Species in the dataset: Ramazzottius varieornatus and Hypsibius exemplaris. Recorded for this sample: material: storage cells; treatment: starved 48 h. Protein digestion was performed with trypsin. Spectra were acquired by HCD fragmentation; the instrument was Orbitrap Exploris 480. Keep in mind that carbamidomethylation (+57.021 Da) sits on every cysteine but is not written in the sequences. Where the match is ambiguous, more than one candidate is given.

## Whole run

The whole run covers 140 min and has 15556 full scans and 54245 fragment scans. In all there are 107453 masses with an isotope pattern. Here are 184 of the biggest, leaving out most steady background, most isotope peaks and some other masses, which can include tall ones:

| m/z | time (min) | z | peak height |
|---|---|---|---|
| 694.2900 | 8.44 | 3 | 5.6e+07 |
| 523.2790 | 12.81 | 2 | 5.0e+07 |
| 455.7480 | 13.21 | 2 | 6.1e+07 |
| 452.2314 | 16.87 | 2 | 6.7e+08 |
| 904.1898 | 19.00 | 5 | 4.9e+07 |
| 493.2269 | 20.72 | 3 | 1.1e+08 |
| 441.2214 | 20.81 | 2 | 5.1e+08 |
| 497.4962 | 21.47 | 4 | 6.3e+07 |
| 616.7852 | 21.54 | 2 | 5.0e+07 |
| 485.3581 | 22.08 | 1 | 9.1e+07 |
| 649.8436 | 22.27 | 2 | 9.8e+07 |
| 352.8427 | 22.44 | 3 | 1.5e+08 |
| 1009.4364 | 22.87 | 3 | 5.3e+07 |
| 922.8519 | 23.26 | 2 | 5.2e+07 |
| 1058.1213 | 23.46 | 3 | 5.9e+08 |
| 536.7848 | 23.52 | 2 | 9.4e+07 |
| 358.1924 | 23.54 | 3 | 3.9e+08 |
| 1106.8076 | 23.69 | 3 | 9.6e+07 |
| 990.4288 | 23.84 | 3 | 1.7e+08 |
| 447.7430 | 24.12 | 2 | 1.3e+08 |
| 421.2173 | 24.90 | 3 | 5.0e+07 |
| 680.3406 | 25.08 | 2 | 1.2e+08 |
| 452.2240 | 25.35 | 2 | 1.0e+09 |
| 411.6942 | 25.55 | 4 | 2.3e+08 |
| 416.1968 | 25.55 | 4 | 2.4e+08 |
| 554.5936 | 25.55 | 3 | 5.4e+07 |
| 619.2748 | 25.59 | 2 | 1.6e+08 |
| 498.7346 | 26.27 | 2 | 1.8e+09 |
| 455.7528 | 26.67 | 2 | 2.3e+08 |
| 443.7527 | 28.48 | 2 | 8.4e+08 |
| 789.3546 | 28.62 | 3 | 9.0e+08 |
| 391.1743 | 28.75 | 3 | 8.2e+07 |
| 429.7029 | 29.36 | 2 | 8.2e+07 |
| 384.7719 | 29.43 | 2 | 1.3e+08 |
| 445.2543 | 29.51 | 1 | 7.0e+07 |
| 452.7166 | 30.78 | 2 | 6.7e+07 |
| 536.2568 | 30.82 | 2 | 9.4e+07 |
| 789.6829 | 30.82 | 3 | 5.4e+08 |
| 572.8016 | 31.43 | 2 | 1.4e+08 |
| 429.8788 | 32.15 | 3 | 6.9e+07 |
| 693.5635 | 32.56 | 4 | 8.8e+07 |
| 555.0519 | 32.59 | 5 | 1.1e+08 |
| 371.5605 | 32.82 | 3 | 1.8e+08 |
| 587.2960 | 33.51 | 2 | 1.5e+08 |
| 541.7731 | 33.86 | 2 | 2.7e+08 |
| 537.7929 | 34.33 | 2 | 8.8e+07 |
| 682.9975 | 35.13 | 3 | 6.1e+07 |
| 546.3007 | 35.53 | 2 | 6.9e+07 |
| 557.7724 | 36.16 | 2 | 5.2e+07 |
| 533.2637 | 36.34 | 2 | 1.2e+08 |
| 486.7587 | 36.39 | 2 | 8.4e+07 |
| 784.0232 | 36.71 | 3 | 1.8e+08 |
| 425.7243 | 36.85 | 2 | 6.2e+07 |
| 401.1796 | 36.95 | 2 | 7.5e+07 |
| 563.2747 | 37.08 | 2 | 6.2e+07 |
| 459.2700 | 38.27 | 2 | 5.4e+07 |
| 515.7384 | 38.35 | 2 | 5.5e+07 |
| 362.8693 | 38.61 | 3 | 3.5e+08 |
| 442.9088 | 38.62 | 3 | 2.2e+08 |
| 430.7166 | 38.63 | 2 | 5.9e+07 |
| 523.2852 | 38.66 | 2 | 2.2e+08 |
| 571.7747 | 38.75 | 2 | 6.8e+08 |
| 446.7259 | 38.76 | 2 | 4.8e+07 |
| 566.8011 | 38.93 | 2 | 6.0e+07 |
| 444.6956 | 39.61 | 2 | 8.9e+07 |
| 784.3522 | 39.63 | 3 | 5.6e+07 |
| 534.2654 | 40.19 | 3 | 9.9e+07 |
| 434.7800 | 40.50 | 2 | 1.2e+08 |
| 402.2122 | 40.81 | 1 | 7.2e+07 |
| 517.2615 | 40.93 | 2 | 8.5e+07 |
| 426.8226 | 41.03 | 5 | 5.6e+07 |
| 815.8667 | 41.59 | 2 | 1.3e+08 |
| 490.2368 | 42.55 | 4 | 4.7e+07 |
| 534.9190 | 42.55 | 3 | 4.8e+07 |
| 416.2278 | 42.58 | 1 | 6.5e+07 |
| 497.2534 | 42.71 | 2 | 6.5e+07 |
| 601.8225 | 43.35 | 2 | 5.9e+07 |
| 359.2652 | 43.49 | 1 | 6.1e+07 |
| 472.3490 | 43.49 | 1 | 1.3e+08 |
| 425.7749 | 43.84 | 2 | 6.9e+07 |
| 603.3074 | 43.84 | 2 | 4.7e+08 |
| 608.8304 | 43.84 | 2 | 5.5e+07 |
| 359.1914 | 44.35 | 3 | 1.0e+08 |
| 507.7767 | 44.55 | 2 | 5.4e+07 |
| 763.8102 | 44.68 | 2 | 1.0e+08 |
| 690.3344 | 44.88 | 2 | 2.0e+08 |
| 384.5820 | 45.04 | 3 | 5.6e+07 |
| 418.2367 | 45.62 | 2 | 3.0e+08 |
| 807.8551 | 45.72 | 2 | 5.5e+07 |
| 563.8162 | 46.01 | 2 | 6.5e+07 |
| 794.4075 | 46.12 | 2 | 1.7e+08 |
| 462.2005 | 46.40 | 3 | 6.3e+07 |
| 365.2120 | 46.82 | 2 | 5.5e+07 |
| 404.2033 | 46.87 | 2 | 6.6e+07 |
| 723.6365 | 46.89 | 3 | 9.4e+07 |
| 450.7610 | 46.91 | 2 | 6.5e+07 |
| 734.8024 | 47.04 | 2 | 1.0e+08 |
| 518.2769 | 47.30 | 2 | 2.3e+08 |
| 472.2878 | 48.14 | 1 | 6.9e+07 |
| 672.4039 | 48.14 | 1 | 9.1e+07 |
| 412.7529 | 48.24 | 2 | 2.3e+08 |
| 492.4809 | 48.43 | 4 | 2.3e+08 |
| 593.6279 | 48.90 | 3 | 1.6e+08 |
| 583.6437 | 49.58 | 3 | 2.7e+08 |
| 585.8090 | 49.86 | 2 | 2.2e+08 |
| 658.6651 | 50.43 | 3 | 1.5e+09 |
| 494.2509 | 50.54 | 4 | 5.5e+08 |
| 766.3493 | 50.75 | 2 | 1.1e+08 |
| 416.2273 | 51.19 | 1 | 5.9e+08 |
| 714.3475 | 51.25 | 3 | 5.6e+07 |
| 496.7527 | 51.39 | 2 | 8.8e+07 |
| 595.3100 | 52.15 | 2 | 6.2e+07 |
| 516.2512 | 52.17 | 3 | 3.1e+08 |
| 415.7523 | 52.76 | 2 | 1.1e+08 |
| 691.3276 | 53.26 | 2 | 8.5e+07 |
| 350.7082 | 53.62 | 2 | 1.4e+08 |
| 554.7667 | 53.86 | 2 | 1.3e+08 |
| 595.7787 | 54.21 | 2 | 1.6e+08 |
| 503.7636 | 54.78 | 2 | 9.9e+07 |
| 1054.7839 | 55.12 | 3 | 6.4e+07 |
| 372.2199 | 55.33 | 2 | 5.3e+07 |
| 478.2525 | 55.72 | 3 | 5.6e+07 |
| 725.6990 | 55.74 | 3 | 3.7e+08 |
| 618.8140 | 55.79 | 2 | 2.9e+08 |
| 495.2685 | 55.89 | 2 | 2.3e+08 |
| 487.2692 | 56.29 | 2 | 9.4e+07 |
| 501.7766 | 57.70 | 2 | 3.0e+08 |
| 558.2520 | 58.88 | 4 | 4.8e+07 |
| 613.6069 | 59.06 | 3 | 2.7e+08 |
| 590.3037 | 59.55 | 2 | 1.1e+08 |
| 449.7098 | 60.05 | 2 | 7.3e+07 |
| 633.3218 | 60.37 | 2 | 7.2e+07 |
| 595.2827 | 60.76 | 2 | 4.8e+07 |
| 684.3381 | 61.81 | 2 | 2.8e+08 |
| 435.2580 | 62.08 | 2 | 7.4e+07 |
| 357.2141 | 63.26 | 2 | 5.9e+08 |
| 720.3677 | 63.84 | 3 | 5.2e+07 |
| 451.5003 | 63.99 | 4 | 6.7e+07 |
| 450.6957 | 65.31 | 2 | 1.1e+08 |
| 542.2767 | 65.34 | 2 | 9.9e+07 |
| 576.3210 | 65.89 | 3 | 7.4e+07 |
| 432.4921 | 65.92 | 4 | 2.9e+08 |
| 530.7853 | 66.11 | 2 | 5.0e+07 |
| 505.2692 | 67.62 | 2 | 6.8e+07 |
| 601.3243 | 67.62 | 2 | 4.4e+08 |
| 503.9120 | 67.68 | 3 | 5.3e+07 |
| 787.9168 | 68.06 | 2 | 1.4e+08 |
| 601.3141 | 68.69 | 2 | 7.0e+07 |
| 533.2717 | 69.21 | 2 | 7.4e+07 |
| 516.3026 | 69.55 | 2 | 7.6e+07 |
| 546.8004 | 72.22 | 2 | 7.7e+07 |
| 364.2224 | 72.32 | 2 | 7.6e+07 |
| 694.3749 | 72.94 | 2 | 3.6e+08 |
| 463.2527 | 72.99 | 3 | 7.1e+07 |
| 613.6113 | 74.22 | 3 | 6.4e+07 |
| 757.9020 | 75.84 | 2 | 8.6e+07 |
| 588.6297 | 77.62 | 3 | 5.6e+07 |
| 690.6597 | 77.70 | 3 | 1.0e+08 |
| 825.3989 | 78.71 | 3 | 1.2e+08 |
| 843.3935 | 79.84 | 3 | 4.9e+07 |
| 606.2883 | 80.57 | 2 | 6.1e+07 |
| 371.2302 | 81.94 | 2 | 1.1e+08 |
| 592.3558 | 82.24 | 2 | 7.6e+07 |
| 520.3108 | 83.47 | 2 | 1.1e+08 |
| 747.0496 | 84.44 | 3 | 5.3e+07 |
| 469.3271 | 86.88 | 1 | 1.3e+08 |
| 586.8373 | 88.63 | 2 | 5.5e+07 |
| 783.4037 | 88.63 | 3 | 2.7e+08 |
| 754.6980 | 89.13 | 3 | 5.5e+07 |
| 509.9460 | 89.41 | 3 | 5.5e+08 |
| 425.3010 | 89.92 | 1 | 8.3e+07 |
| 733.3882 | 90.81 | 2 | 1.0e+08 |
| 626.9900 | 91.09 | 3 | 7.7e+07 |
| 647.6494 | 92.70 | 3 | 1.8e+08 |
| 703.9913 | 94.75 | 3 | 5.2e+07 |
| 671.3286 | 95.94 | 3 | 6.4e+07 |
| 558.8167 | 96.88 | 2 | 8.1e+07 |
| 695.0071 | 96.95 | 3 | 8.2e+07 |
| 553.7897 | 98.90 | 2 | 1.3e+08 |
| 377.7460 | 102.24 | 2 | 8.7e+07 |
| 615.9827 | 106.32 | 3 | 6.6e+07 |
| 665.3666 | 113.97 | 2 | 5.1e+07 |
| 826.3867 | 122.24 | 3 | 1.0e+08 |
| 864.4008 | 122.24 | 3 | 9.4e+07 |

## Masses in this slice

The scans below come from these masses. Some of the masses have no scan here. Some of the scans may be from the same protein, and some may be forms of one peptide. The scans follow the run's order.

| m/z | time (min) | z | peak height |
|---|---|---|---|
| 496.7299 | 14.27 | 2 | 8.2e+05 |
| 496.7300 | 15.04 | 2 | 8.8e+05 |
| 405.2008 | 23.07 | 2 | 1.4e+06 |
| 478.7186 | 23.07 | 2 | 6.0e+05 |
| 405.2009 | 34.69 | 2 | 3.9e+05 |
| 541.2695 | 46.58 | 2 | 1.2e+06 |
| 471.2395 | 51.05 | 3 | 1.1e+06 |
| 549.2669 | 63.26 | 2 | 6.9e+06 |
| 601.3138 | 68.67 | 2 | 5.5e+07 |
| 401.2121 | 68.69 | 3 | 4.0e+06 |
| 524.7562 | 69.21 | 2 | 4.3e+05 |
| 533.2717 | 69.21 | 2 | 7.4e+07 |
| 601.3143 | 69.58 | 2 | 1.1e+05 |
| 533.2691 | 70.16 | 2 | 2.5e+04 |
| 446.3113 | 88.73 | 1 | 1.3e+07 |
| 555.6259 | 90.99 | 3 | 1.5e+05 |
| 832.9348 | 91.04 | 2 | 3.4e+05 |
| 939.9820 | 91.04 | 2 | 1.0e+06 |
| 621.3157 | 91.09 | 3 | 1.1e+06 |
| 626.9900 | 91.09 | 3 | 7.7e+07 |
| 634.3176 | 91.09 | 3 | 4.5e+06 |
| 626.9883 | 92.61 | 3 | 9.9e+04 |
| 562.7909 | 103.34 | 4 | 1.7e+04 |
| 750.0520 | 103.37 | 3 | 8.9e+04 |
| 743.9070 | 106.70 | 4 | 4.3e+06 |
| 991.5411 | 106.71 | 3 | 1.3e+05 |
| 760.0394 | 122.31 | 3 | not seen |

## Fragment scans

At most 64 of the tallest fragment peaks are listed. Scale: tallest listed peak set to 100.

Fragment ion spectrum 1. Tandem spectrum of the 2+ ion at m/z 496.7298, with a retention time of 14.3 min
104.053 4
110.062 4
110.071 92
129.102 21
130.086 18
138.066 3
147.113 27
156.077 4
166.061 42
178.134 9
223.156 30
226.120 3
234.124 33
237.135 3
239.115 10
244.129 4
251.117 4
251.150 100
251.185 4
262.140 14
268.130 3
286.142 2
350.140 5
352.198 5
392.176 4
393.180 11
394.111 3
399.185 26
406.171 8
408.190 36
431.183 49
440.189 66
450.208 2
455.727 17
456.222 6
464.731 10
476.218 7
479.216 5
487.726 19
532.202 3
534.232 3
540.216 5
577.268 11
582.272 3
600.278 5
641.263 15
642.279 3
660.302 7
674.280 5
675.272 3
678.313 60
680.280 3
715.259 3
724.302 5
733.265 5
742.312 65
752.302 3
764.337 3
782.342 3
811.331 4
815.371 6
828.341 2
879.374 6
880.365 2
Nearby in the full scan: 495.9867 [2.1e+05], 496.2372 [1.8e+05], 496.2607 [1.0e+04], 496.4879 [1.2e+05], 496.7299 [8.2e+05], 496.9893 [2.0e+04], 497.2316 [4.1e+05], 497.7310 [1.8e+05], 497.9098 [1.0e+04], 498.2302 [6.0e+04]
Peak identities:
  147.113 y(1) +K
  262.140 y(2) +D
  393.180 y(3) +M
  540.216 y(4) +M(ox)
  641.263 y(5) +T
  742.312 y(6) +T
  879.374 y(7) +H
  440.189 y(7)++
  251.150 b(2) +LH
  352.198 b(3) +T
  600.278 b(5) +TM(ox)
  129.102 y(1)-H2O
  130.086 y(1)-NH3
  244.129 y(2)-H2O
  476.218 y(4)-CH4SO
  577.268 y(5)-CH4SO
  678.313 y(6)-CH4SO
  724.302 y(6)-H2O
  815.371 y(7)-CH4SO
  408.190 y(7)-CH4SO++
  431.183 y(7)-H2O++
  582.272 b(5)-H2O
  828.341 b(7)-H2O
  223.156 a(2)
  464.731 parent-CH4SO++
  487.726 parent-H2O++
  239.115 int HT
  350.140 int TTM(ox)
  394.111 int M(ox)MD
  104.053 imm. M
  110.071 imm. H
Matches: {"LHTTM(ox)MDK": 0.99}
From: Vitellogenin (RvY_01073-1, A0A1D1UL42)

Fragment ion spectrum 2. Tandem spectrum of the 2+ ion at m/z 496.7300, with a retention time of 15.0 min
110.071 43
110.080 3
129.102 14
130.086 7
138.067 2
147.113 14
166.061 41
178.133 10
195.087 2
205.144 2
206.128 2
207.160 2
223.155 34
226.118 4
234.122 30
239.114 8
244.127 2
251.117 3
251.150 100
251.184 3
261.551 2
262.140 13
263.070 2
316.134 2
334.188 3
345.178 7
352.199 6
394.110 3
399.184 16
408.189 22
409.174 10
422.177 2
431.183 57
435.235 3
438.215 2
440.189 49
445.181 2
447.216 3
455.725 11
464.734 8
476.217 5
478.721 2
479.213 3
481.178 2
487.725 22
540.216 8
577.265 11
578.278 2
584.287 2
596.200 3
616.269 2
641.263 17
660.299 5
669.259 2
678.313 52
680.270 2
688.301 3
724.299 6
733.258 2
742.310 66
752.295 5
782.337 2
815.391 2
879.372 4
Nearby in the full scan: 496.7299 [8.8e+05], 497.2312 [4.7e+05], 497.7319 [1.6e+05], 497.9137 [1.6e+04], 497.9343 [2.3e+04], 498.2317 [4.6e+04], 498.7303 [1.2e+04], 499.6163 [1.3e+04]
The same precursor as scan 1. A modification may sit on another residue here, which would move the fragments between the two sites. Shared peaks include that scan's b(3), y(1), y(2), y(4), y(5), y(6), y(7) and y(7)++.
Peak identities:
  147.113 y(1) +K
  262.140 y(2) +D
  409.174 y(3) +M(ox)
  540.216 y(4) +M
  641.263 y(5) +T
  742.310 y(6) +T
  879.372 y(7) +H
  440.189 y(7)++
  251.150 b(2) +LH
  352.199 b(3) +T
  584.287 b(5) +TM
  129.102 y(1)-H2O
  130.086 y(1)-NH3
  244.127 y(2)-H2O
  345.178 y(3)-CH4SO
  476.217 y(4)-CH4SO
  577.265 y(5)-CH4SO
  678.313 y(6)-CH4SO
  724.299 y(6)-H2O
  408.189 y(7)-CH4SO++
  431.183 y(7)-H2O++
  334.188 b(3)-H2O
  435.235 b(4)-H2O
  223.155 a(2)
  464.734 parent-CH4SO++
  487.725 parent-H2O++
  239.114 int HT
  263.070 int M(ox)D
  394.110 int MM(ox)D
  481.178 int TTMM(ox)
  110.071 imm. H
Matches: {"LHTTMM(ox)DK": 0.99}
From: Vitellogenin (RvY_01073-1, A0A1D1UL42)

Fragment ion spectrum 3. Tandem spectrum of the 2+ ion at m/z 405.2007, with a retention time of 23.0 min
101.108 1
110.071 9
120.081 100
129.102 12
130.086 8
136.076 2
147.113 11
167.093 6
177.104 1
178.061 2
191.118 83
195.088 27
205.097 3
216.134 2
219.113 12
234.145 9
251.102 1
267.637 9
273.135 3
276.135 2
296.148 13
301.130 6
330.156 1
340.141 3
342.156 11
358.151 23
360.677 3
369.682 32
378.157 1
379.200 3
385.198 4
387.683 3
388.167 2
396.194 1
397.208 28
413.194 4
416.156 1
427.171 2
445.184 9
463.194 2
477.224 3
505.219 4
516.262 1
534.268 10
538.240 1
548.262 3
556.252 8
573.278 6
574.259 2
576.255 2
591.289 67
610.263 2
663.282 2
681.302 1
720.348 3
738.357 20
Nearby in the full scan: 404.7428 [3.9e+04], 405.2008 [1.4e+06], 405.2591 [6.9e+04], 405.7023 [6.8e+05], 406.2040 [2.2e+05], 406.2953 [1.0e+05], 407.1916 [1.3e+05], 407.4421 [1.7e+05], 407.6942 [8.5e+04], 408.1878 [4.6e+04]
Peak identities:
  147.113 y(1) +K
  234.145 y(2) +S
  397.208 y(3) +Y
  534.268 y(4) +H
  267.637 y(4)++
  591.289 y(5) +G
  296.148 y(5)++
  738.357 y(6) +F
  369.682 y(6)++
  219.113 b(2) +AF
  276.135 b(3) +G
  413.194 b(4) +H
  576.255 b(5) +Y
  129.102 y(1)-H2O
  130.086 y(1)-NH3
  216.134 y(2)-H2O
  379.200 y(3)-H2O
  516.262 y(4)-H2O
  573.278 y(5)-H2O
  574.259 y(5)-NH3
  720.348 y(6)-H2O
  360.677 y(6)-H2O++
  191.118 a(2)
  385.198 a(4)
  548.262 a(5)
  396.194 parent-H2O++
  167.093 int GH-CO
  177.104 int FG-CO
  195.088 int GH
  205.097 int FG
  251.102 int YS
  273.135 int HY-CO
  301.130 int HY
  342.156 int FGH
  358.151 int GHY
  445.184 int GHYS
  505.219 int FGHY
  101.108 imm. K
  110.071 imm. H
  120.081 imm. F
  136.076 imm. Y
Matches: {"AFGHYSK": 0.99}
From: Vitellogenin (RvY_01073-1, A0A1D1UL42)

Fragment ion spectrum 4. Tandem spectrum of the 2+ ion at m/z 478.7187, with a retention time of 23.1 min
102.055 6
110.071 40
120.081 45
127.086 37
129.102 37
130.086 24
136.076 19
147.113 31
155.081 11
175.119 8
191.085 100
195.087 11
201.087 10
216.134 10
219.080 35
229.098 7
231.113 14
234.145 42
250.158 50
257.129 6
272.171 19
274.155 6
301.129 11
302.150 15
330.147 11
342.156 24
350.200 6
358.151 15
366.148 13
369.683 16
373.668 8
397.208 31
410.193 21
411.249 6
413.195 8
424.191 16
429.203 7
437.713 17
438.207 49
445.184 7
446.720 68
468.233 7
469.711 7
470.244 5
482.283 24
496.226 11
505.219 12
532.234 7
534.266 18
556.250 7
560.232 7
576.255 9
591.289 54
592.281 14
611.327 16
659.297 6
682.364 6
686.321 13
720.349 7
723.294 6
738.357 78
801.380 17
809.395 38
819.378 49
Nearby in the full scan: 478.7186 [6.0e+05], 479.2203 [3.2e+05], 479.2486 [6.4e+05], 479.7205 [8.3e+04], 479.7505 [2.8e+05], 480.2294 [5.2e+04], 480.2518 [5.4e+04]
Compared with scan 3, this peptide measures about 147.04 Da heavier. The two peak together, so the shorter may have broken off the longer in the ion source. The peaks in common include that scan's y(1), y(2), y(3), y(4), y(5), y(6) and y(6)++. Moved by the same mass: that scan's b(2) to 366.148 (b(3) here), b(4) to 560.232 (b(5) here), b(5) to 723.294 (b(6) here).
Peak identities:
  147.113 y(1) +K
  234.145 y(2) +S
  397.208 y(3) +Y
  534.266 y(4) +H
  591.289 y(5) +G
  738.357 y(6) +F
  369.683 y(6)++
  809.395 y(7) +A
  219.080 b(2) +M(ox)A
  366.148 b(3) +F
  560.232 b(5) +GH
  723.294 b(6) +Y
  129.102 y(1)-H2O
  130.086 y(1)-NH3
  216.134 y(2)-H2O
  720.349 y(6)-H2O
  155.081 b(2)-CH4SO
  302.150 b(3)-CH4SO
  659.297 b(6)-CH4SO
  191.085 a(2)
  532.234 a(5)
  446.720 parent-CH4SO++
  469.711 parent-H2O++
  195.087 int GH
  301.129 int HY
  342.156 int FGH
  358.151 int GHY
  413.195 int AFGH
  445.184 int GHYS
  505.219 int FGHY
  110.071 imm. H
  120.081 imm. F
  136.076 imm. Y
Matches: {"M(ox)AFGHYSK": 0.99}
From: Vitellogenin (RvY_01073-1, A0A1D1UL42)

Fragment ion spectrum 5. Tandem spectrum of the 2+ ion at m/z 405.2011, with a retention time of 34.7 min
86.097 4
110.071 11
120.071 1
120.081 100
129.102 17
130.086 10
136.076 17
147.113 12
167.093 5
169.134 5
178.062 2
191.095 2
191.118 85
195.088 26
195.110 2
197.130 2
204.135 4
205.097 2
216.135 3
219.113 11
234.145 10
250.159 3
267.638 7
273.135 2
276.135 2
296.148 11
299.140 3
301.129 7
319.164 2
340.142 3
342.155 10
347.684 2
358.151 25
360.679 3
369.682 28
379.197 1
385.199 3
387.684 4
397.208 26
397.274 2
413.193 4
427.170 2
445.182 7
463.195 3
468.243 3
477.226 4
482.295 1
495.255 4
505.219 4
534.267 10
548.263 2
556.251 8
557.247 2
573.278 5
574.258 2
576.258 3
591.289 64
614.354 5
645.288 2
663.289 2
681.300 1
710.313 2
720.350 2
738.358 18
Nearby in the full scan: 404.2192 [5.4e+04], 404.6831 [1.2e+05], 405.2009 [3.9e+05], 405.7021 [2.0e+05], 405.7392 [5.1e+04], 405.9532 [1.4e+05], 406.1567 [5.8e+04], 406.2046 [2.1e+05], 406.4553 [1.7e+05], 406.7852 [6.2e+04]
The same precursor as scan 3, but 12 min later. Recurring here: that scan's y(2), y(3), y(4), y(4)++, y(5), y(5)++, y(6) and y(6)++.
Peak identities:
  147.113 y(1) +K
  234.145 y(2) +S
  397.208 y(3) +Y
  534.267 y(4) +H
  267.638 y(4)++
  591.289 y(5) +G
  296.148 y(5)++
  738.358 y(6) +F
  369.682 y(6)++
  219.113 b(2) +AF
  276.135 b(3) +G
  413.193 b(4) +H
  576.258 b(5) +Y
  663.289 b(6) +S
  129.102 y(1)-H2O
  130.086 y(1)-NH3
  216.135 y(2)-H2O
  379.197 y(3)-H2O
  573.278 y(5)-H2O
  574.258 y(5)-NH3
  720.350 y(6)-H2O
  360.679 y(6)-H2O++
  191.118 a(2)
  385.199 a(4)
  548.263 a(5)
  167.093 int GH-CO
  195.088 int GH
  205.097 int FG
  273.135 int HY-CO
  301.129 int HY
  342.155 int FGH
  358.151 int GHY
  445.182 int GHYS
  505.219 int FGHY
  110.071 imm. H
  120.081 imm. F
  136.076 imm. Y
Matches: {"AFGHYSK": 0.99}
From: Vitellogenin (RvY_01073-1, A0A1D1UL42)

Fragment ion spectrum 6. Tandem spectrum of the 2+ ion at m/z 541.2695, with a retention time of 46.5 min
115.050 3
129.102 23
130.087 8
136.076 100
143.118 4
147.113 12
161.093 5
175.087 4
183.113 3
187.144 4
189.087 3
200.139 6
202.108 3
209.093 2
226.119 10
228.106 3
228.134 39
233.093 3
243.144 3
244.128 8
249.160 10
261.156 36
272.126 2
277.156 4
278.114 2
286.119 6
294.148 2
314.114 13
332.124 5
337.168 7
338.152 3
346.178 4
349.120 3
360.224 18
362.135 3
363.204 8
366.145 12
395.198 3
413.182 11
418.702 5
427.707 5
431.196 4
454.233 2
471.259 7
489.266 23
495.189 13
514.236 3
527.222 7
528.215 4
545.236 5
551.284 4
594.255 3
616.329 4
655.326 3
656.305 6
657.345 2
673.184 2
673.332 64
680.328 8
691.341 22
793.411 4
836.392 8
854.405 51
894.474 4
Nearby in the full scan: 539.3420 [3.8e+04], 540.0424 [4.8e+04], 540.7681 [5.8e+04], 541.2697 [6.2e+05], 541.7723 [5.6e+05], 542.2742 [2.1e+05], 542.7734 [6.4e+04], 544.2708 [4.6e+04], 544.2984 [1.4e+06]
Peak identities:
  147.113 y(1) +K
  261.156 y(2) +N
  360.224 y(3) +V
  489.266 y(4) +E
  691.341 y(5) +W(ox)
  346.178 y(5)++
  854.405 y(6) +Y
  427.707 y(6)++
  115.050 b(2) +GG
  228.134 b(3) +L
  129.102 y(1)-H2O
  130.087 y(1)-NH3
  243.144 y(2)-H2O
  244.128 y(2)-NH3
  471.259 y(4)-H2O
  673.332 y(5)-H2O
  337.168 y(5)-H2O++
  836.392 y(6)-H2O
  418.702 y(6)-H2O++
  200.139 a(3)
  249.160 int LY-CO
  277.156 int LY
  314.114 int W(ox)E-H2O
  332.124 int W(ox)E
  338.152 int YW(ox)-CO
  366.145 int YW(ox)
  413.182 int W(ox)EV-H2O
  431.196 int W(ox)EV
  495.189 int YW(ox)E
  545.236 int W(ox)EVN
  594.255 int YW(ox)EV
  136.076 imm. Y
Matches: {"GGLYW(ox)EVNK": 0.90}
From: Vitellogenin (RvY_01073-1, A0A1D1UL42)

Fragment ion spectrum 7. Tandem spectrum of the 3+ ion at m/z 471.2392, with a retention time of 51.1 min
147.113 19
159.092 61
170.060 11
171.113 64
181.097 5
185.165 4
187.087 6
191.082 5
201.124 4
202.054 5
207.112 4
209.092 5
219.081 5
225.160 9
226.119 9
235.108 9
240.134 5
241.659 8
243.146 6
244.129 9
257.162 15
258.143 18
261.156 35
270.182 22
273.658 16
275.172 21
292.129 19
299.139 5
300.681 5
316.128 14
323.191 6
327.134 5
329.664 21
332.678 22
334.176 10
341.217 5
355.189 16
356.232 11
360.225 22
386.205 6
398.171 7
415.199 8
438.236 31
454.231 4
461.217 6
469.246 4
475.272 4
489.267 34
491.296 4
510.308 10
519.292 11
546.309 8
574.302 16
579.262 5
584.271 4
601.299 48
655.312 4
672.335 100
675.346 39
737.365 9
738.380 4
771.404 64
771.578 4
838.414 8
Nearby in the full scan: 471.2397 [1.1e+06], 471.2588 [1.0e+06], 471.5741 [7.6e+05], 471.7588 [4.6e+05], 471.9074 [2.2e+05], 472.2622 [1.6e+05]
Relative to scan 6, this peptide measures about 330.17 Da heavier. Shared peaks include scan 6's y(1), y(2), y(3) and y(4).
Peak identities:
  147.113 y(1) +K
  261.156 y(2) +N
  360.225 y(3) +V
  489.267 y(4) +E
  675.346 y(5) +W
  838.414 y(6) +Y
  219.081 b(2) +AM(ox)
  461.217 b(5) +KGG
  574.302 b(6) +L
  737.365 b(7) +Y
  243.146 y(2)-H2O
  244.129 y(2)-NH3
  329.664 y(5)-NH3++
  191.082 a(2)
  546.309 a(6)
  334.176 int GLY
  356.232 int KGGL
  415.199 int WEV
  159.092 imm. W
Matches: {"AM(ox)KGGLYWEVNK": 0.99}
From: Vitellogenin (RvY_01073-1, A0A1D1UL42)

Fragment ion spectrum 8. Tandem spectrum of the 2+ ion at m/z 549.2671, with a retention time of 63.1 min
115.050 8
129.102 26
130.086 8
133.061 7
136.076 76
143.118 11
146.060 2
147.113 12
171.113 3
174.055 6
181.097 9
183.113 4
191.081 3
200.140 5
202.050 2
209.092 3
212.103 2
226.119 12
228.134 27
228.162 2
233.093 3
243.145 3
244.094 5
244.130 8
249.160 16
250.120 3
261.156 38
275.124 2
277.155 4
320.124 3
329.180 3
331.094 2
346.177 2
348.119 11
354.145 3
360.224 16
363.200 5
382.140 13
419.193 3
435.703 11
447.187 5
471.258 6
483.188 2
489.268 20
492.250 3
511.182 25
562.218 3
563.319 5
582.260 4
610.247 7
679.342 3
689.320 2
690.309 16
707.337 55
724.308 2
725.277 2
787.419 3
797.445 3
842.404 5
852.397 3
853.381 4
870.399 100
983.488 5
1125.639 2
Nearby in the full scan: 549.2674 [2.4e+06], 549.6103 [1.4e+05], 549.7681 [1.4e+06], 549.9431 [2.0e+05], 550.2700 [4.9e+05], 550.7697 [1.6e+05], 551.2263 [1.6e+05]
Against scan 6, this peptide measures about 16.00 Da heavier. Recurring here: scan 6's b(2), b(3), y(1), y(2), y(3) and y(4). Shifted by that mass, divided by the ion's charge: scan 6's y(5) to 707.337, y(6) to 870.399, y(6)++ to 435.703.
Peak identities:
  147.113 y(1) +K
  261.156 y(2) +N
  360.224 y(3) +V
  489.268 y(4) +E
  707.337 y(5) +W(diox)
  870.399 y(6) +Y
  435.703 y(6)++
  983.488 y(7) +L
  492.250 y(7)++
  115.050 b(2) +GG
  228.134 b(3) +L
  129.102 y(1)-H2O
  130.086 y(1)-NH3
  243.145 y(2)-H2O
  244.130 y(2)-NH3
  471.258 y(4)-H2O
  689.320 y(5)-H2O
  690.309 y(5)-NH3
  852.397 y(6)-H2O
  853.381 y(6)-NH3
  200.140 a(3)
  143.118 int GL-CO
  171.113 int GL
  249.160 int LY-CO
  277.155 int LY
  320.124 int W(diox)E-CO
  348.119 int W(diox)E
  354.145 int YW(diox)-CO
  382.140 int YW(diox)
  447.187 int W(diox)EV
  511.182 int YW(diox)E
  610.247 int YW(diox)EV
  136.076 imm. Y
Matches: {"GGLYW(diox)EVNK": 0.90}
From: Vitellogenin (RvY_01073-1, A0A1D1UL42)

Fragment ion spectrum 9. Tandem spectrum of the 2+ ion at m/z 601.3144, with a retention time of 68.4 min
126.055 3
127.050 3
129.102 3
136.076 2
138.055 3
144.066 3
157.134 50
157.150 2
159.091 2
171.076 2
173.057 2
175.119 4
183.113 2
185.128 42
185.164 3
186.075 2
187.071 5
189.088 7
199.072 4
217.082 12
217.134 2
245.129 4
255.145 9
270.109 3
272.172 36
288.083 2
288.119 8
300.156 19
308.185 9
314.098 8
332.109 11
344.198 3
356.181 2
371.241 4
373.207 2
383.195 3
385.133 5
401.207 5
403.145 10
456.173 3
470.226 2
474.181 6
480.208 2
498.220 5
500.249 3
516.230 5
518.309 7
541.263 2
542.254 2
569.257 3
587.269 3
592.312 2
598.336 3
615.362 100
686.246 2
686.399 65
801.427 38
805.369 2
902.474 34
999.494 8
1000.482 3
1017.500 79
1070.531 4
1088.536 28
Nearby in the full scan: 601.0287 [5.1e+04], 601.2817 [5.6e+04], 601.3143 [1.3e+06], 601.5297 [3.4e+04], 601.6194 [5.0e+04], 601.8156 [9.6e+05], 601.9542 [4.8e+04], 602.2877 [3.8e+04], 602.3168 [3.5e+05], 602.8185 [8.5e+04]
Peak identities:
  175.119 y(1) +R
  272.172 y(2) +P
  371.241 y(3) +V
  518.309 y(4) +F
  615.362 y(5) +P
  308.185 y(5)++
  686.399 y(6) +A
  801.427 y(7) +D
  902.474 y(8) +T
  1017.500 y(9) +D
  1088.536 y(10) +A
  185.128 b(2) +LA
  300.156 b(3) +D
  401.207 b(4) +T
  516.230 b(5) +D
  587.269 b(6) +A
  255.145 y(2)-NH3
  598.336 y(5)-NH3
  999.494 y(9)-H2O
  1000.482 y(9)-NH3
  500.249 y(9)-H2O++
  1070.531 y(10)-H2O
  383.195 b(4)-H2O
  498.220 b(5)-H2O
  569.257 b(6)-H2O
  157.134 a(2)
  373.207 a(4)
  592.312 parent-H2O++
  187.071 int AD
  189.088 int DT-CO
  199.072 int DT-H2O
  217.082 int DT
  217.134 int PF-CO
  245.129 int PF
  270.109 int ADT-H2O
  288.119 int ADT
  314.098 int DTD-H2O
  332.109 int DTD
  344.198 int PFV
  403.145 int ADTD
Matches: {"LADTDAPFVPR": 0.99}
From: Vitellogenin (RvY_01073-1, A0A1D1UL42)

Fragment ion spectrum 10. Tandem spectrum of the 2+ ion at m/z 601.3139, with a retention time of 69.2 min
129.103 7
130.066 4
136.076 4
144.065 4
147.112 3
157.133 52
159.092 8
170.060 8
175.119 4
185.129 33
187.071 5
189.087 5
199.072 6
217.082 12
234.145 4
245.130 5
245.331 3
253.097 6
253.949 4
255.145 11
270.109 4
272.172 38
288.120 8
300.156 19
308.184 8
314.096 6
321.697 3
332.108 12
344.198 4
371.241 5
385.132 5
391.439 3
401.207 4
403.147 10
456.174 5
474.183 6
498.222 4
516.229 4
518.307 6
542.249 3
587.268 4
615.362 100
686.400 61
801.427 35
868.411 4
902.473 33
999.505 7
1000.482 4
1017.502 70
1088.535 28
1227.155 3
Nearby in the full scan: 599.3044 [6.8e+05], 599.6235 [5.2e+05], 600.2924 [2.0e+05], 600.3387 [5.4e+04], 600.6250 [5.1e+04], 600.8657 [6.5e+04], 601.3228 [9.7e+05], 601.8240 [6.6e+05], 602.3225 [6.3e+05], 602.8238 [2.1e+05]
The same precursor as scan 9. Shared peaks include that scan's y(4), y(5), y(5)++, y(6), y(7), y(8), y(9) and y(10).
Peak identities:
  175.119 y(1) +R
  272.172 y(2) +P
  371.241 y(3) +V
  518.307 y(4) +F
  615.362 y(5) +P
  308.184 y(5)++
  686.400 y(6) +A
  801.427 y(7) +D
  902.473 y(8) +T
  1017.502 y(9) +D
  1088.535 y(10) +A
  185.129 b(2) +LA
  300.156 b(3) +D
  401.207 b(4) +T
  516.229 b(5) +D
  587.268 b(6) +A
  255.145 y(2)-NH3
  1000.482 y(9)-NH3
  498.222 b(5)-H2O
  157.133 a(2)
  187.071 int AD
  189.087 int DT-CO
  199.072 int DT-H2O
  217.082 int DT
  245.130 int PF
  270.109 int ADT-H2O
  288.120 int ADT
  314.096 int DTD-H2O
  332.108 int DTD
  344.198 int PFV
  403.147 int ADTD
Matches: {"LADTDAPFVPR": 0.99}
From: Vitellogenin (RvY_01073-1, A0A1D1UL42)

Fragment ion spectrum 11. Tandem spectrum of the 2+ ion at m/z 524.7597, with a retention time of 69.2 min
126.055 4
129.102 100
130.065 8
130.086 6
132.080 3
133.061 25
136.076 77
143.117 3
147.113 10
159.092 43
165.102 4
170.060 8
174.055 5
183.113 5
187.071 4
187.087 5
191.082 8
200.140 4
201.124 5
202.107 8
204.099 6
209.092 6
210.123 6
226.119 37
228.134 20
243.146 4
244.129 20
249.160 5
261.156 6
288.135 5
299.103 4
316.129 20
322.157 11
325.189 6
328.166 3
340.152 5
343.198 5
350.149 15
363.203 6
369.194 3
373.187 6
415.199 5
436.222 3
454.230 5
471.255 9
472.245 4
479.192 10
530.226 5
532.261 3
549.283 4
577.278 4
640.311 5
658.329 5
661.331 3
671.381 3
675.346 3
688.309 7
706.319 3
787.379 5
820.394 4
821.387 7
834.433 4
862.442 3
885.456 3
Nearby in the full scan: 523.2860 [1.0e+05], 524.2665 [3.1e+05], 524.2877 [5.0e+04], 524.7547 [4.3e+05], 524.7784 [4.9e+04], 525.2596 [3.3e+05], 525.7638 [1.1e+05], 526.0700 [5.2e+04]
Relative to scan 6, this peptide measures about 33.02 Da lighter. Shared peaks include scan 6's b(3) and y(1). Moved by the same mass: that scan's y(5) to 658.329, y(6) to 821.387.
Peak identities:
  147.113 y(1) +K
  244.129 y(2) +N(-nh3)
  343.198 y(3) +V
  472.245 y(4) +E
  658.329 y(5) +W
  821.387 y(6) +Y
  228.134 b(3) +GGL
  577.278 b(5) +YW
  706.319 b(6) +E
  129.102 y(1)-H2O
  130.086 y(1)-NH3
  226.119 y(2)-H2O
  325.189 y(3)-H2O
  454.230 y(4)-H2O
  640.311 y(5)-H2O
  210.123 b(3)-H2O
  373.187 b(4)-H2O
  688.309 b(6)-H2O
  787.379 b(7)-H2O
  200.140 a(3)
  549.283 a(5)
  415.199 int WEV
  479.192 int YWE
  136.076 imm. Y
  159.092 imm. W
Matches: {"GGLYWEVN(-nh3)K": 0.60}
From: Vitellogenin (RvY_01073-1, A0A1D1UL42), if the peptide is right

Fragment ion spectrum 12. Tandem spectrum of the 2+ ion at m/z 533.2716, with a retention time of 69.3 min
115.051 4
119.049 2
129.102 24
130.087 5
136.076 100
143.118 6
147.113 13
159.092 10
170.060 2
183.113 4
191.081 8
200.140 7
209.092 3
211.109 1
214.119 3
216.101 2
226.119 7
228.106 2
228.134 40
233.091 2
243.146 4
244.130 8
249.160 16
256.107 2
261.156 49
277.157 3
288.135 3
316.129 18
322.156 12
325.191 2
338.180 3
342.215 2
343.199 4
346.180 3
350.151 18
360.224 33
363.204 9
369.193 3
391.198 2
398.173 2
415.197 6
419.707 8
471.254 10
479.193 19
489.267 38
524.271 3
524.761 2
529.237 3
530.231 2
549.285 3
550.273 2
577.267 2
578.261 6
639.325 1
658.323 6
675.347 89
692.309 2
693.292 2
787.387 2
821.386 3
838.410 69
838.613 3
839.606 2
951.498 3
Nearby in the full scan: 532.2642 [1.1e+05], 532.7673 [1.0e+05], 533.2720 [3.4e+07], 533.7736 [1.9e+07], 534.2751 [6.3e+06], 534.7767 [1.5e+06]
Against scan 6, this peptide measures about 16.00 Da lighter. Recurring here: that scan's b(2), b(3), y(1), y(2), y(3) and y(4). Moved by the same mass, divided by the ion's charge: scan 6's y(5) to 675.347, y(5)++ to 338.180, y(6) to 838.410, y(6)++ to 419.707.
Peak identities:
  147.113 y(1) +K
  261.156 y(2) +N
  360.224 y(3) +V
  489.267 y(4) +E
  675.347 y(5) +W
  338.180 y(5)++
  838.410 y(6) +Y
  419.707 y(6)++
  951.498 y(7) +L
  115.051 b(2) +GG
  228.134 b(3) +L
  391.198 b(4) +Y
  129.102 y(1)-H2O
  130.087 y(1)-NH3
  243.146 y(2)-H2O
  244.130 y(2)-NH3
  342.215 y(3)-H2O
  343.199 y(3)-NH3
  471.254 y(4)-H2O
  658.323 y(5)-NH3
  821.386 y(6)-NH3
  200.140 a(3)
  363.204 a(4)
  524.271 parent-H2O++
  524.761 parent-NH3++
  214.119 int VN
  249.160 int LY-CO
  277.157 int LY
  288.135 int WE-CO
  316.129 int WE
  322.156 int YW-CO
  350.151 int YW
  415.197 int WEV
  479.193 int YWE
  529.237 int WEVN
  578.261 int YWEV
  136.076 imm. Y
  159.092 imm. W
Matches: {"GGLYWEVNK": 0.99}
From: Vitellogenin (RvY_01073-1, A0A1D1UL42)

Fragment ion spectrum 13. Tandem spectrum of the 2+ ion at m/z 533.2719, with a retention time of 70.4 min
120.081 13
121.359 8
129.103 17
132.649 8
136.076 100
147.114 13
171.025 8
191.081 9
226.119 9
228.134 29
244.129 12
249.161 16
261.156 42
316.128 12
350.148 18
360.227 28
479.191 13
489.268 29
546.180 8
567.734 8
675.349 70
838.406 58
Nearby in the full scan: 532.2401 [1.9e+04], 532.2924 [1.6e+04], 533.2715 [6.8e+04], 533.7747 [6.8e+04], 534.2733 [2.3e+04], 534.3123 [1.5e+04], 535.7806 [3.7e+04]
The same precursor as scan 12. The peaks in common include that scan's b(3), y(1), y(2), y(3), y(4), y(5) and y(6).
Peak identities:
  147.114 y(1) +K
  261.156 y(2) +N
  360.227 y(3) +V
  489.268 y(4) +E
  675.349 y(5) +W
  838.406 y(6) +Y
  228.134 b(3) +GGL
  129.103 y(1)-H2O
  244.129 y(2)-NH3
  316.128 int WE
  350.148 int YW
  479.191 int YWE
  136.076 imm. Y
Matches: {"GGLYWEVNK": 0.99}
From: Vitellogenin (RvY_01073-1, A0A1D1UL42)

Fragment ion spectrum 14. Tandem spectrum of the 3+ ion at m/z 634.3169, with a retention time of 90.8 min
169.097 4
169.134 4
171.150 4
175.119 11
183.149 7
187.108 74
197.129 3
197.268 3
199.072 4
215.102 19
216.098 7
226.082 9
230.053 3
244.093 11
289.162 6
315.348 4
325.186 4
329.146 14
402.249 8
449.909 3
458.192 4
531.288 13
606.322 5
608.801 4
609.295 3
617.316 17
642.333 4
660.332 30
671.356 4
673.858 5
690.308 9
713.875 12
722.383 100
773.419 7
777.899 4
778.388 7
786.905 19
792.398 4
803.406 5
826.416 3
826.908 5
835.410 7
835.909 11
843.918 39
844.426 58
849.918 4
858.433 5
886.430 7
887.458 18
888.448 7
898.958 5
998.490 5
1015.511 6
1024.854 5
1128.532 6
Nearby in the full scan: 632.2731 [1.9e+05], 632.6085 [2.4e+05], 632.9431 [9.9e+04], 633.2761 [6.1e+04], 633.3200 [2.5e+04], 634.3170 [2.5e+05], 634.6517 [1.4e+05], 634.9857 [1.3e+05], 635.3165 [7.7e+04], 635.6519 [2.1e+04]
Peak identities: nothing assigned
Matches: no peptide assigned

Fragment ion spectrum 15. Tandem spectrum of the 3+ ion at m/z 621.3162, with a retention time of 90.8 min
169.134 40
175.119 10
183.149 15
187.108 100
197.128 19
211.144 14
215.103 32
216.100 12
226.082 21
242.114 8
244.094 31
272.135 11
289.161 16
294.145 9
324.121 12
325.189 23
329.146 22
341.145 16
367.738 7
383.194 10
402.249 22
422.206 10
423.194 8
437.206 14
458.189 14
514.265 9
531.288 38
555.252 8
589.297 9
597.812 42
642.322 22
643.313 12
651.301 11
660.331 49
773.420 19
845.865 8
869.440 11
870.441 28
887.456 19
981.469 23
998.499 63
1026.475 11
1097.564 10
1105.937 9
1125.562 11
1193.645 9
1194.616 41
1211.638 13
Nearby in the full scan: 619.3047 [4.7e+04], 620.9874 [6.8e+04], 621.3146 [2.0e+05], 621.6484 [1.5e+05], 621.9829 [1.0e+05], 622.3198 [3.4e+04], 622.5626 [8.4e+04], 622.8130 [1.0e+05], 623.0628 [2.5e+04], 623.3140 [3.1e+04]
Peak identities: nothing assigned
Matches: unassigned

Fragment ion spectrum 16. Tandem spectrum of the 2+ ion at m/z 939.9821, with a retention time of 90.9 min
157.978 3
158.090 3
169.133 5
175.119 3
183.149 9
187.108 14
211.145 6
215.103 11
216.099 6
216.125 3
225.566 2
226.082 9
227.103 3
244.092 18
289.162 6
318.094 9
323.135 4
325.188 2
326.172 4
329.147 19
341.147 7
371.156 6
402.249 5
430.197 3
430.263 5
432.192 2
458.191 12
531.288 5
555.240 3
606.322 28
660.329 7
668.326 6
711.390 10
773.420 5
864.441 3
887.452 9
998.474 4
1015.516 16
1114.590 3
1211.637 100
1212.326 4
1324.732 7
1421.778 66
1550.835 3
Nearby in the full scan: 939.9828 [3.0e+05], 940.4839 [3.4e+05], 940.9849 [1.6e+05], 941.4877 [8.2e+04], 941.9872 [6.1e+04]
Peak identities:
  175.119 y(1) +R
  289.162 y(2) +N
  402.249 y(3) +I
  531.288 y(4) +E
  660.329 y(5) +E
  773.420 y(6) +I
  887.452 y(7) +N
  1015.516 y(8) +Q
  1114.590 y(9) +V
  1211.637 y(10) +P
  606.322 y(10)++
  1324.732 y(11) +L
  1421.778 y(12) +P
  711.390 y(12)++
  1550.835 y(13) +E
  215.103 b(2) +DV
  329.147 b(3) +N
  458.191 b(4) +E
  555.240 b(5) +P
  668.326 b(6) +L
  864.441 b(8) +PV
  158.090 y(1)-NH3
  998.474 y(8)-NH3
  187.108 a(2)
  183.149 int PL-CO
  211.145 int PL
  216.099 int NE-CO
  226.082 int NE-H2O
  227.103 int EP
  244.092 int NE
  323.135 int NEP-H2O
  325.188 int PVQ
  341.147 int NEP
Matches: {"DVNEPLPVQNIEEINR": 0.99}
From: Vitellogenin (RvY_01073-1, A0A1D1UL42)

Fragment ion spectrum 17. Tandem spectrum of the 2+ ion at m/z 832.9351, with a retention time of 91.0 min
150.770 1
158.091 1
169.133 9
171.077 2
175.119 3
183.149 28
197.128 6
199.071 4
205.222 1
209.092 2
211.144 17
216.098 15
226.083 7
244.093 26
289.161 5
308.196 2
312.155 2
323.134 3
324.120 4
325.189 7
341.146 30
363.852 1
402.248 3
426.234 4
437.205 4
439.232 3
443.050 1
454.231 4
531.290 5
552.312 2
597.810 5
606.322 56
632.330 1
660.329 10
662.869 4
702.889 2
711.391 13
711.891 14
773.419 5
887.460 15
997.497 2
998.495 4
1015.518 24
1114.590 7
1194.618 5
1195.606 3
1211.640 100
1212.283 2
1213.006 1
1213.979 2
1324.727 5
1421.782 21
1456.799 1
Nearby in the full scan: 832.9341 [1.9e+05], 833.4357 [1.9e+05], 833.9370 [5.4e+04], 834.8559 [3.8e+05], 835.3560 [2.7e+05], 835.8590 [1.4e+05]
Against scan 16, the neutral mass is about 214.09 Da lighter. The two peak together, so the shorter may have broken off the longer in the ion source. Recurring here: scan 16's y(7), y(8), y(9), y(10), y(10)++, y(11), y(12) and y(12)++. Moved by the same mass: scan 16's b(4) to 244.093 (b(2) here), b(5) to 341.146 (b(3) here), b(6) to 454.231 (b(4) here).
Peak identities:
  175.119 y(1) +R
  289.161 y(2) +N
  402.248 y(3) +I
  531.290 y(4) +E
  660.329 y(5) +E
  773.419 y(6) +I
  887.460 y(7) +N
  1015.518 y(8) +Q
  1114.590 y(9) +V
  1211.640 y(10) +P
  606.322 y(10)++
  1324.727 y(11) +L
  662.869 y(11)++
  1421.782 y(12) +P
  711.391 y(12)++
  244.093 b(2) +NE
  341.146 b(3) +P
  454.231 b(4) +L
  158.091 y(1)-NH3
  997.497 y(8)-H2O
  998.495 y(8)-NH3
  1194.618 y(10)-NH3
  597.810 y(10)-NH3++
  702.889 y(12)-NH3++
  226.083 b(2)-H2O
  323.134 b(3)-H2O
  324.120 b(3)-NH3
  437.205 b(4)-NH3
  216.098 a(2)
  426.234 a(4)
  169.133 int PV-CO
  183.149 int PL-CO
  197.128 int PV
  211.144 int PL
  308.196 int PLP
  325.189 int PVQ
  439.232 int PVQN
  552.312 int PVQNI
  711.891 y(12)++ iso1
Matches: {"NEPLPVQNIEEINR": 0.99}
From: Vitellogenin (RvY_01073-1, A0A1D1UL42)

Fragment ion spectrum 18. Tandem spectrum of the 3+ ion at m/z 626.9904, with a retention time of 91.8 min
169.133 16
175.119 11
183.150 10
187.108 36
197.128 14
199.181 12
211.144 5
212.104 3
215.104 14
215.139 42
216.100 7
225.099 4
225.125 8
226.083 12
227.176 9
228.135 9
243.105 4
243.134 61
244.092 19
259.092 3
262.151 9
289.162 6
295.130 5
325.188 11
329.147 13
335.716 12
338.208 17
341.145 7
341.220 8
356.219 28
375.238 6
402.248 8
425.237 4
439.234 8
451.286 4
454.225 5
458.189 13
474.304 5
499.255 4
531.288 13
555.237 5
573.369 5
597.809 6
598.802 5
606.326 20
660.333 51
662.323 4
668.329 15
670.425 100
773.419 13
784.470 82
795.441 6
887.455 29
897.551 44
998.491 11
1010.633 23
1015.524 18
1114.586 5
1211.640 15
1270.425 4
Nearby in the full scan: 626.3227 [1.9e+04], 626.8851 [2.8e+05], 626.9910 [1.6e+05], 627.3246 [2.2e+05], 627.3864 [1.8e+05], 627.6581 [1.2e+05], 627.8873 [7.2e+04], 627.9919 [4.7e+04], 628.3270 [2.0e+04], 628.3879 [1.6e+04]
Same neutral mass as scan 16, in a different charge state. Shared peaks include scan 16's y(4), y(5), y(6), y(7), y(8), y(9), y(10) and y(10)++.
Peak identities:
  175.119 y(1) +R
  289.162 y(2) +N
  402.248 y(3) +I
  531.288 y(4) +E
  660.333 y(5) +E
  773.419 y(6) +I
  887.455 y(7) +N
  1015.524 y(8) +Q
  1114.586 y(9) +V
  1211.640 y(10) +P
  606.326 y(10)++
  215.104 b(2) +DV
  329.147 b(3) +N
  458.189 b(4) +E
  555.237 b(5) +P
  668.329 b(6) +L
  998.491 y(8)-NH3
  499.255 y(8)-H2O++
  597.809 y(10)-NH3++
  187.108 a(2)
  325.188 int PVQ
  341.145 int NEP
  439.234 int PVQN
Matches: {"DVNEPLPVQNIEEINR": 0.99}
From: Vitellogenin (RvY_01073-1, A0A1D1UL42)
Likely interfering peptide: ELLLNPVVISR (2+, m/z 626.89): b(2) 243.134, y(2) 262.151, b(3) 356.219, y(3) 375.238, y(4) 474.304, y(5) 573.369, y(6) 670.425, y(7) 784.470, y(8) 897.551, y(9) 1010.633

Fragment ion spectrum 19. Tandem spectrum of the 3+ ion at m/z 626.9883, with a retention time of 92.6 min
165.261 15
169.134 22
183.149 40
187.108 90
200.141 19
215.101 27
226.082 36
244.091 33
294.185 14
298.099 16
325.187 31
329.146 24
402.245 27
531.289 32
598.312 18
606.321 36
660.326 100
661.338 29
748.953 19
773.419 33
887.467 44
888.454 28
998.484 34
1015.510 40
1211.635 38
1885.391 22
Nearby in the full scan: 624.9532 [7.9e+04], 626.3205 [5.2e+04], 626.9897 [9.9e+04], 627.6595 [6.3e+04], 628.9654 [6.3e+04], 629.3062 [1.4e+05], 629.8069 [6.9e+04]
Same precursor as scan 18. Shared peaks include that scan's y(3), y(4), y(5), y(6), y(7), y(8), y(10) and y(10)++.
Peak identities:
  402.245 y(3) +INR
  531.289 y(4) +E
  660.326 y(5) +E
  773.419 y(6) +I
  887.467 y(7) +N
  1015.510 y(8) +Q
  1211.635 y(10) +PV
  606.321 y(10)++
  215.101 b(2) +DV
  329.146 b(3) +N
  998.484 y(8)-NH3
  187.108 a(2)
  226.082 int NE-H2O
  244.091 int NE
  325.187 int PVQ
Matches: {"DVNEPLPVQNIEEINR": 0.99}
From: Vitellogenin (RvY_01073-1, A0A1D1UL42)

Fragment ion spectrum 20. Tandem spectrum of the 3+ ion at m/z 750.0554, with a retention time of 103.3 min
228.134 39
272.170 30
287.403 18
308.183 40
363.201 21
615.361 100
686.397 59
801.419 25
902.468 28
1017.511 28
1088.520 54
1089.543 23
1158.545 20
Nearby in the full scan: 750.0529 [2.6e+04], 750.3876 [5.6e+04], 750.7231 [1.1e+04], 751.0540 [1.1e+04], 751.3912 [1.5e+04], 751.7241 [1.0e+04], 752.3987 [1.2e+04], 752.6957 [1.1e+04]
Against scan 9, the neutral mass is about 1046.53 Da heavier. Shared peaks include that scan's y(2), y(5), y(5)++, y(6), y(7), y(8), y(9) and y(10).
Peak identities:
  272.170 y(2) +PR
  615.361 y(5) +PFV
  308.183 y(5)++
  686.397 y(6) +A
  801.419 y(7) +D
  902.468 y(8) +T
  1017.511 y(9) +D
  1088.520 y(10) +A
  228.134 b(3) +GGL
Matches: {"GGLYWEVNKLADTDAPFVPR": 0.90}
From: Vitellogenin (RvY_01073-1, A0A1D1UL42)

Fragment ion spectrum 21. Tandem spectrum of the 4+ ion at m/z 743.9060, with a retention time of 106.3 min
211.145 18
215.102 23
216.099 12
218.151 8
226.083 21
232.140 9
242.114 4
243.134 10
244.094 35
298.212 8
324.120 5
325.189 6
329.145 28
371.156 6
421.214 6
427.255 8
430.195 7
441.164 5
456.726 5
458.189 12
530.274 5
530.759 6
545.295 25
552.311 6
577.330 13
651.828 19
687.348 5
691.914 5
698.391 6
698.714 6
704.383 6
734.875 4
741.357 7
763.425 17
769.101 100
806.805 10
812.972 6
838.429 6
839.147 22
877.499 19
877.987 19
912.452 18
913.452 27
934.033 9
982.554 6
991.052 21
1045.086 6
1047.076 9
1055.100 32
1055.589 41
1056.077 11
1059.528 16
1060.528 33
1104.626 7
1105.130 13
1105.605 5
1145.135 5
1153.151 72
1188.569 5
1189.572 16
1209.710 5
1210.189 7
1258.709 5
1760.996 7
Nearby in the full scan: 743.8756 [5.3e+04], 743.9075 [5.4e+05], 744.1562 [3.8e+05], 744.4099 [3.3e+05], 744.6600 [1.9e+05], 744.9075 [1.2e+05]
Compared with scan 16, the neutral mass is about 1093.65 Da heavier. Recurring here: that scan's b(2), b(3) and b(4). Shifted by that mass, divided by the ion's charge: scan 16's y(10)++ to 1153.151 (y(20)++ here).
Peak identities:
  218.151 y(2) +AK
  545.295 y(5) +PTE
  691.914 y(12)++
  812.972 y(14)++ +EI
  877.499 y(15)++ +E
  934.033 y(16)++ +I
  991.052 y(17)++ +N
  1055.100 y(18)++ +Q
  1104.626 y(19)++ +V
  1153.151 y(20)++ +P
  769.101 y(20)+++
  1209.710 y(21)++ +L
  806.805 y(21)+++
  839.147 y(22)+++ +P
  215.102 b(2) +DV
  329.145 b(3) +N
  458.189 b(4) +E
  982.554 y(17)-NH3++
  441.164 b(4)-NH3
  430.195 a(4)
  211.145 int PL
  216.099 int NE-CO
  226.083 int NE-H2O
  243.134 int IE
  244.094 int NE
  325.189 int PVQ
  1105.130 y(19)++ iso1
Matches: {"DVNEPLPVQNIEEINRVLNIKPTEAK": 0.99}
From: Vitellogenin (RvY_01073-1, A0A1D1UL42)

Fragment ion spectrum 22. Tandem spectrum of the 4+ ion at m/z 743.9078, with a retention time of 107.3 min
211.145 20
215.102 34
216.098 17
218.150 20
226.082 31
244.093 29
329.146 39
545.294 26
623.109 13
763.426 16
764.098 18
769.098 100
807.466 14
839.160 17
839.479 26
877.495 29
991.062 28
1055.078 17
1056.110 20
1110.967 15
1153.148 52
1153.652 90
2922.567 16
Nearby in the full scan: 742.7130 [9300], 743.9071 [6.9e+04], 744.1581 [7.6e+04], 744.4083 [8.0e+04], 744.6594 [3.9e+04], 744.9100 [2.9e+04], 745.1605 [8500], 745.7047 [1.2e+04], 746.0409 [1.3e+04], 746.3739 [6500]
Same precursor as scan 21. The peaks in common include scan 21's b(3), y(2), y(5), y(15)++, y(17)++, y(18)++, y(20)++ and y(20)+++.
Peak identities:
  218.150 y(2) +AK
  545.294 y(5) +PTE
  877.495 y(15)++
  991.062 y(17)++ +NI
  1055.078 y(18)++ +Q
  1153.148 y(20)++ +PV
  769.098 y(20)+++
  215.102 b(2) +DV
  329.146 b(3) +N
  211.145 int PL
  216.098 int NE-CO
  226.082 int NE-H2O
  244.093 int NE
  1153.652 y(20)++ iso1
Matches: {"DVNEPLPVQNIEEINRVLNIKPTEAK": 0.90}
From: Vitellogenin (RvY_01073-1, A0A1D1UL42)

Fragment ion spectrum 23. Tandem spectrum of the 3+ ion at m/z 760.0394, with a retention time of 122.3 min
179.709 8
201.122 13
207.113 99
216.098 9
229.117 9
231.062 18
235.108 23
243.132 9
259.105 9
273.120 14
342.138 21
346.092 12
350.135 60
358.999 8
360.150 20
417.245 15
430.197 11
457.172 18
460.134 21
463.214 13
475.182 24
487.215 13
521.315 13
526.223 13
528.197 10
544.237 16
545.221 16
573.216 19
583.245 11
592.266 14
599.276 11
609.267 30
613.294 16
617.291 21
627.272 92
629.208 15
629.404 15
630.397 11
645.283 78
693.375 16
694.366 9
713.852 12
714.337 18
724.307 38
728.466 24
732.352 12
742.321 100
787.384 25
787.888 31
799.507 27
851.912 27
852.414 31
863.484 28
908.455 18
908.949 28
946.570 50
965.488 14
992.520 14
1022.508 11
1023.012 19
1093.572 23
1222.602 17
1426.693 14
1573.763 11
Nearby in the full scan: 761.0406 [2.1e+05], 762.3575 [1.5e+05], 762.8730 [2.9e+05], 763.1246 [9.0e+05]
Peak identities:
  521.315 y(4)
  693.375 y(6) +GD
  863.484 y(8) +GL
  992.520 y(9) +E
  1093.572 y(10) +T
  1222.602 y(11) +E
  1426.693 y(13) +GF
  713.852 y(13)++
  1573.763 y(14) +F
  787.384 y(14)++
  851.912 y(15)++ +E
  908.455 y(16)++ +I
  1022.508 y(18)++ +DL
  235.108 b(2) +SF
  350.135 b(3) +D
  463.214 b(4) +L
  852.414 b(7) +IEF
  207.113 a(2)
  787.888 y(14)++ iso1
  908.949 y(16)++ iso1
  1023.012 y(18)++ iso1
Matches: {"SFDLIEFGFETEGLGDAFRK": 0.99}
From: Vitellogenin (RvY_01073-1, A0A1D1UL42)

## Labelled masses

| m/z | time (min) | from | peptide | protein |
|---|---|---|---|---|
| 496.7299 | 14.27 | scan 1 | LHTTM(ox)MDK | Vitellogenin (A0A1D1UL42) |
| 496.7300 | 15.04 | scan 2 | LHTTMM(ox)DK | Vitellogenin (A0A1D1UL42) |
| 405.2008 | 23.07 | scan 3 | AFGHYSK | Vitellogenin (A0A1D1UL42) |
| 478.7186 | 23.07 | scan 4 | M(ox)AFGHYSK | Vitellogenin (A0A1D1UL42) |
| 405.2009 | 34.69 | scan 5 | AFGHYSK | Vitellogenin (A0A1D1UL42) |
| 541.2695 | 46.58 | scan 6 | GGLYW(ox)EVNK | Vitellogenin (A0A1D1UL42) |
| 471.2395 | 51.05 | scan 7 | AM(ox)KGGLYWEVNK | Vitellogenin (A0A1D1UL42) |
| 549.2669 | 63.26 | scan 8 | GGLYW(diox)EVNK | Vitellogenin (A0A1D1UL42) |
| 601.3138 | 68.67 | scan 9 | LADTDAPFVPR | Vitellogenin (A0A1D1UL42) |
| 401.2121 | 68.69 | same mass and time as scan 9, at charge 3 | LADTDAPFVPR | Vitellogenin (A0A1D1UL42) |
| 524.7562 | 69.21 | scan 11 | GGLYWEVN(-nh3)K (uncertain) | Vitellogenin (A0A1D1UL42), if the peptide is right |
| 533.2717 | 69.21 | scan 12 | GGLYWEVNK | Vitellogenin (A0A1D1UL42) |
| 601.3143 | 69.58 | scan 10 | LADTDAPFVPR | Vitellogenin (A0A1D1UL42) |
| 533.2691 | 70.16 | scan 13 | GGLYWEVNK | Vitellogenin (A0A1D1UL42) |
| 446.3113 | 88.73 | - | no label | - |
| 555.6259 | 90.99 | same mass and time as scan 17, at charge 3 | NEPLPVQNIEEINR | Vitellogenin (A0A1D1UL42) |
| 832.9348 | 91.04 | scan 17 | NEPLPVQNIEEINR | Vitellogenin (A0A1D1UL42) |
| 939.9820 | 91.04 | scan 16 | DVNEPLPVQNIEEINR | Vitellogenin (A0A1D1UL42) |
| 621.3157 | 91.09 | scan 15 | no label | - |
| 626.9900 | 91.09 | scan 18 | DVNEPLPVQNIEEINR | Vitellogenin (A0A1D1UL42) |
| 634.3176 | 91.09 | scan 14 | no label | - |
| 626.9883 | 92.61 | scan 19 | DVNEPLPVQNIEEINR | Vitellogenin (A0A1D1UL42) |
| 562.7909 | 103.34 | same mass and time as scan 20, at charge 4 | GGLYWEVNKLADTDAPFVPR | Vitellogenin (A0A1D1UL42) |
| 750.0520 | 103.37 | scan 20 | GGLYWEVNKLADTDAPFVPR | Vitellogenin (A0A1D1UL42) |
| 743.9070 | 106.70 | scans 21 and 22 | DVNEPLPVQNIEEINRVLNIKPTEAK | Vitellogenin (A0A1D1UL42) |
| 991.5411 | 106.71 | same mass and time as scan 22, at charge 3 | DVNEPLPVQNIEEINRVLNIKPTEAK | Vitellogenin (A0A1D1UL42) |
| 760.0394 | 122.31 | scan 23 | SFDLIEFGFETEGLGDAFRK | Vitellogenin (A0A1D1UL42) |

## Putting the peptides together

- Scans 1, 2, 3, 4, 5, 6, 7, 8, 9, 10, 12, 13, 16, 17, 18, 19, 20, 21, 22 and 23: 11 peptides of Vitellogenin (RvY_01073-1, A0A1D1UL42). These scans cover residues 782-812, 818-845 and 871-896 of its 1785 residues. Scan 11 may belong here too.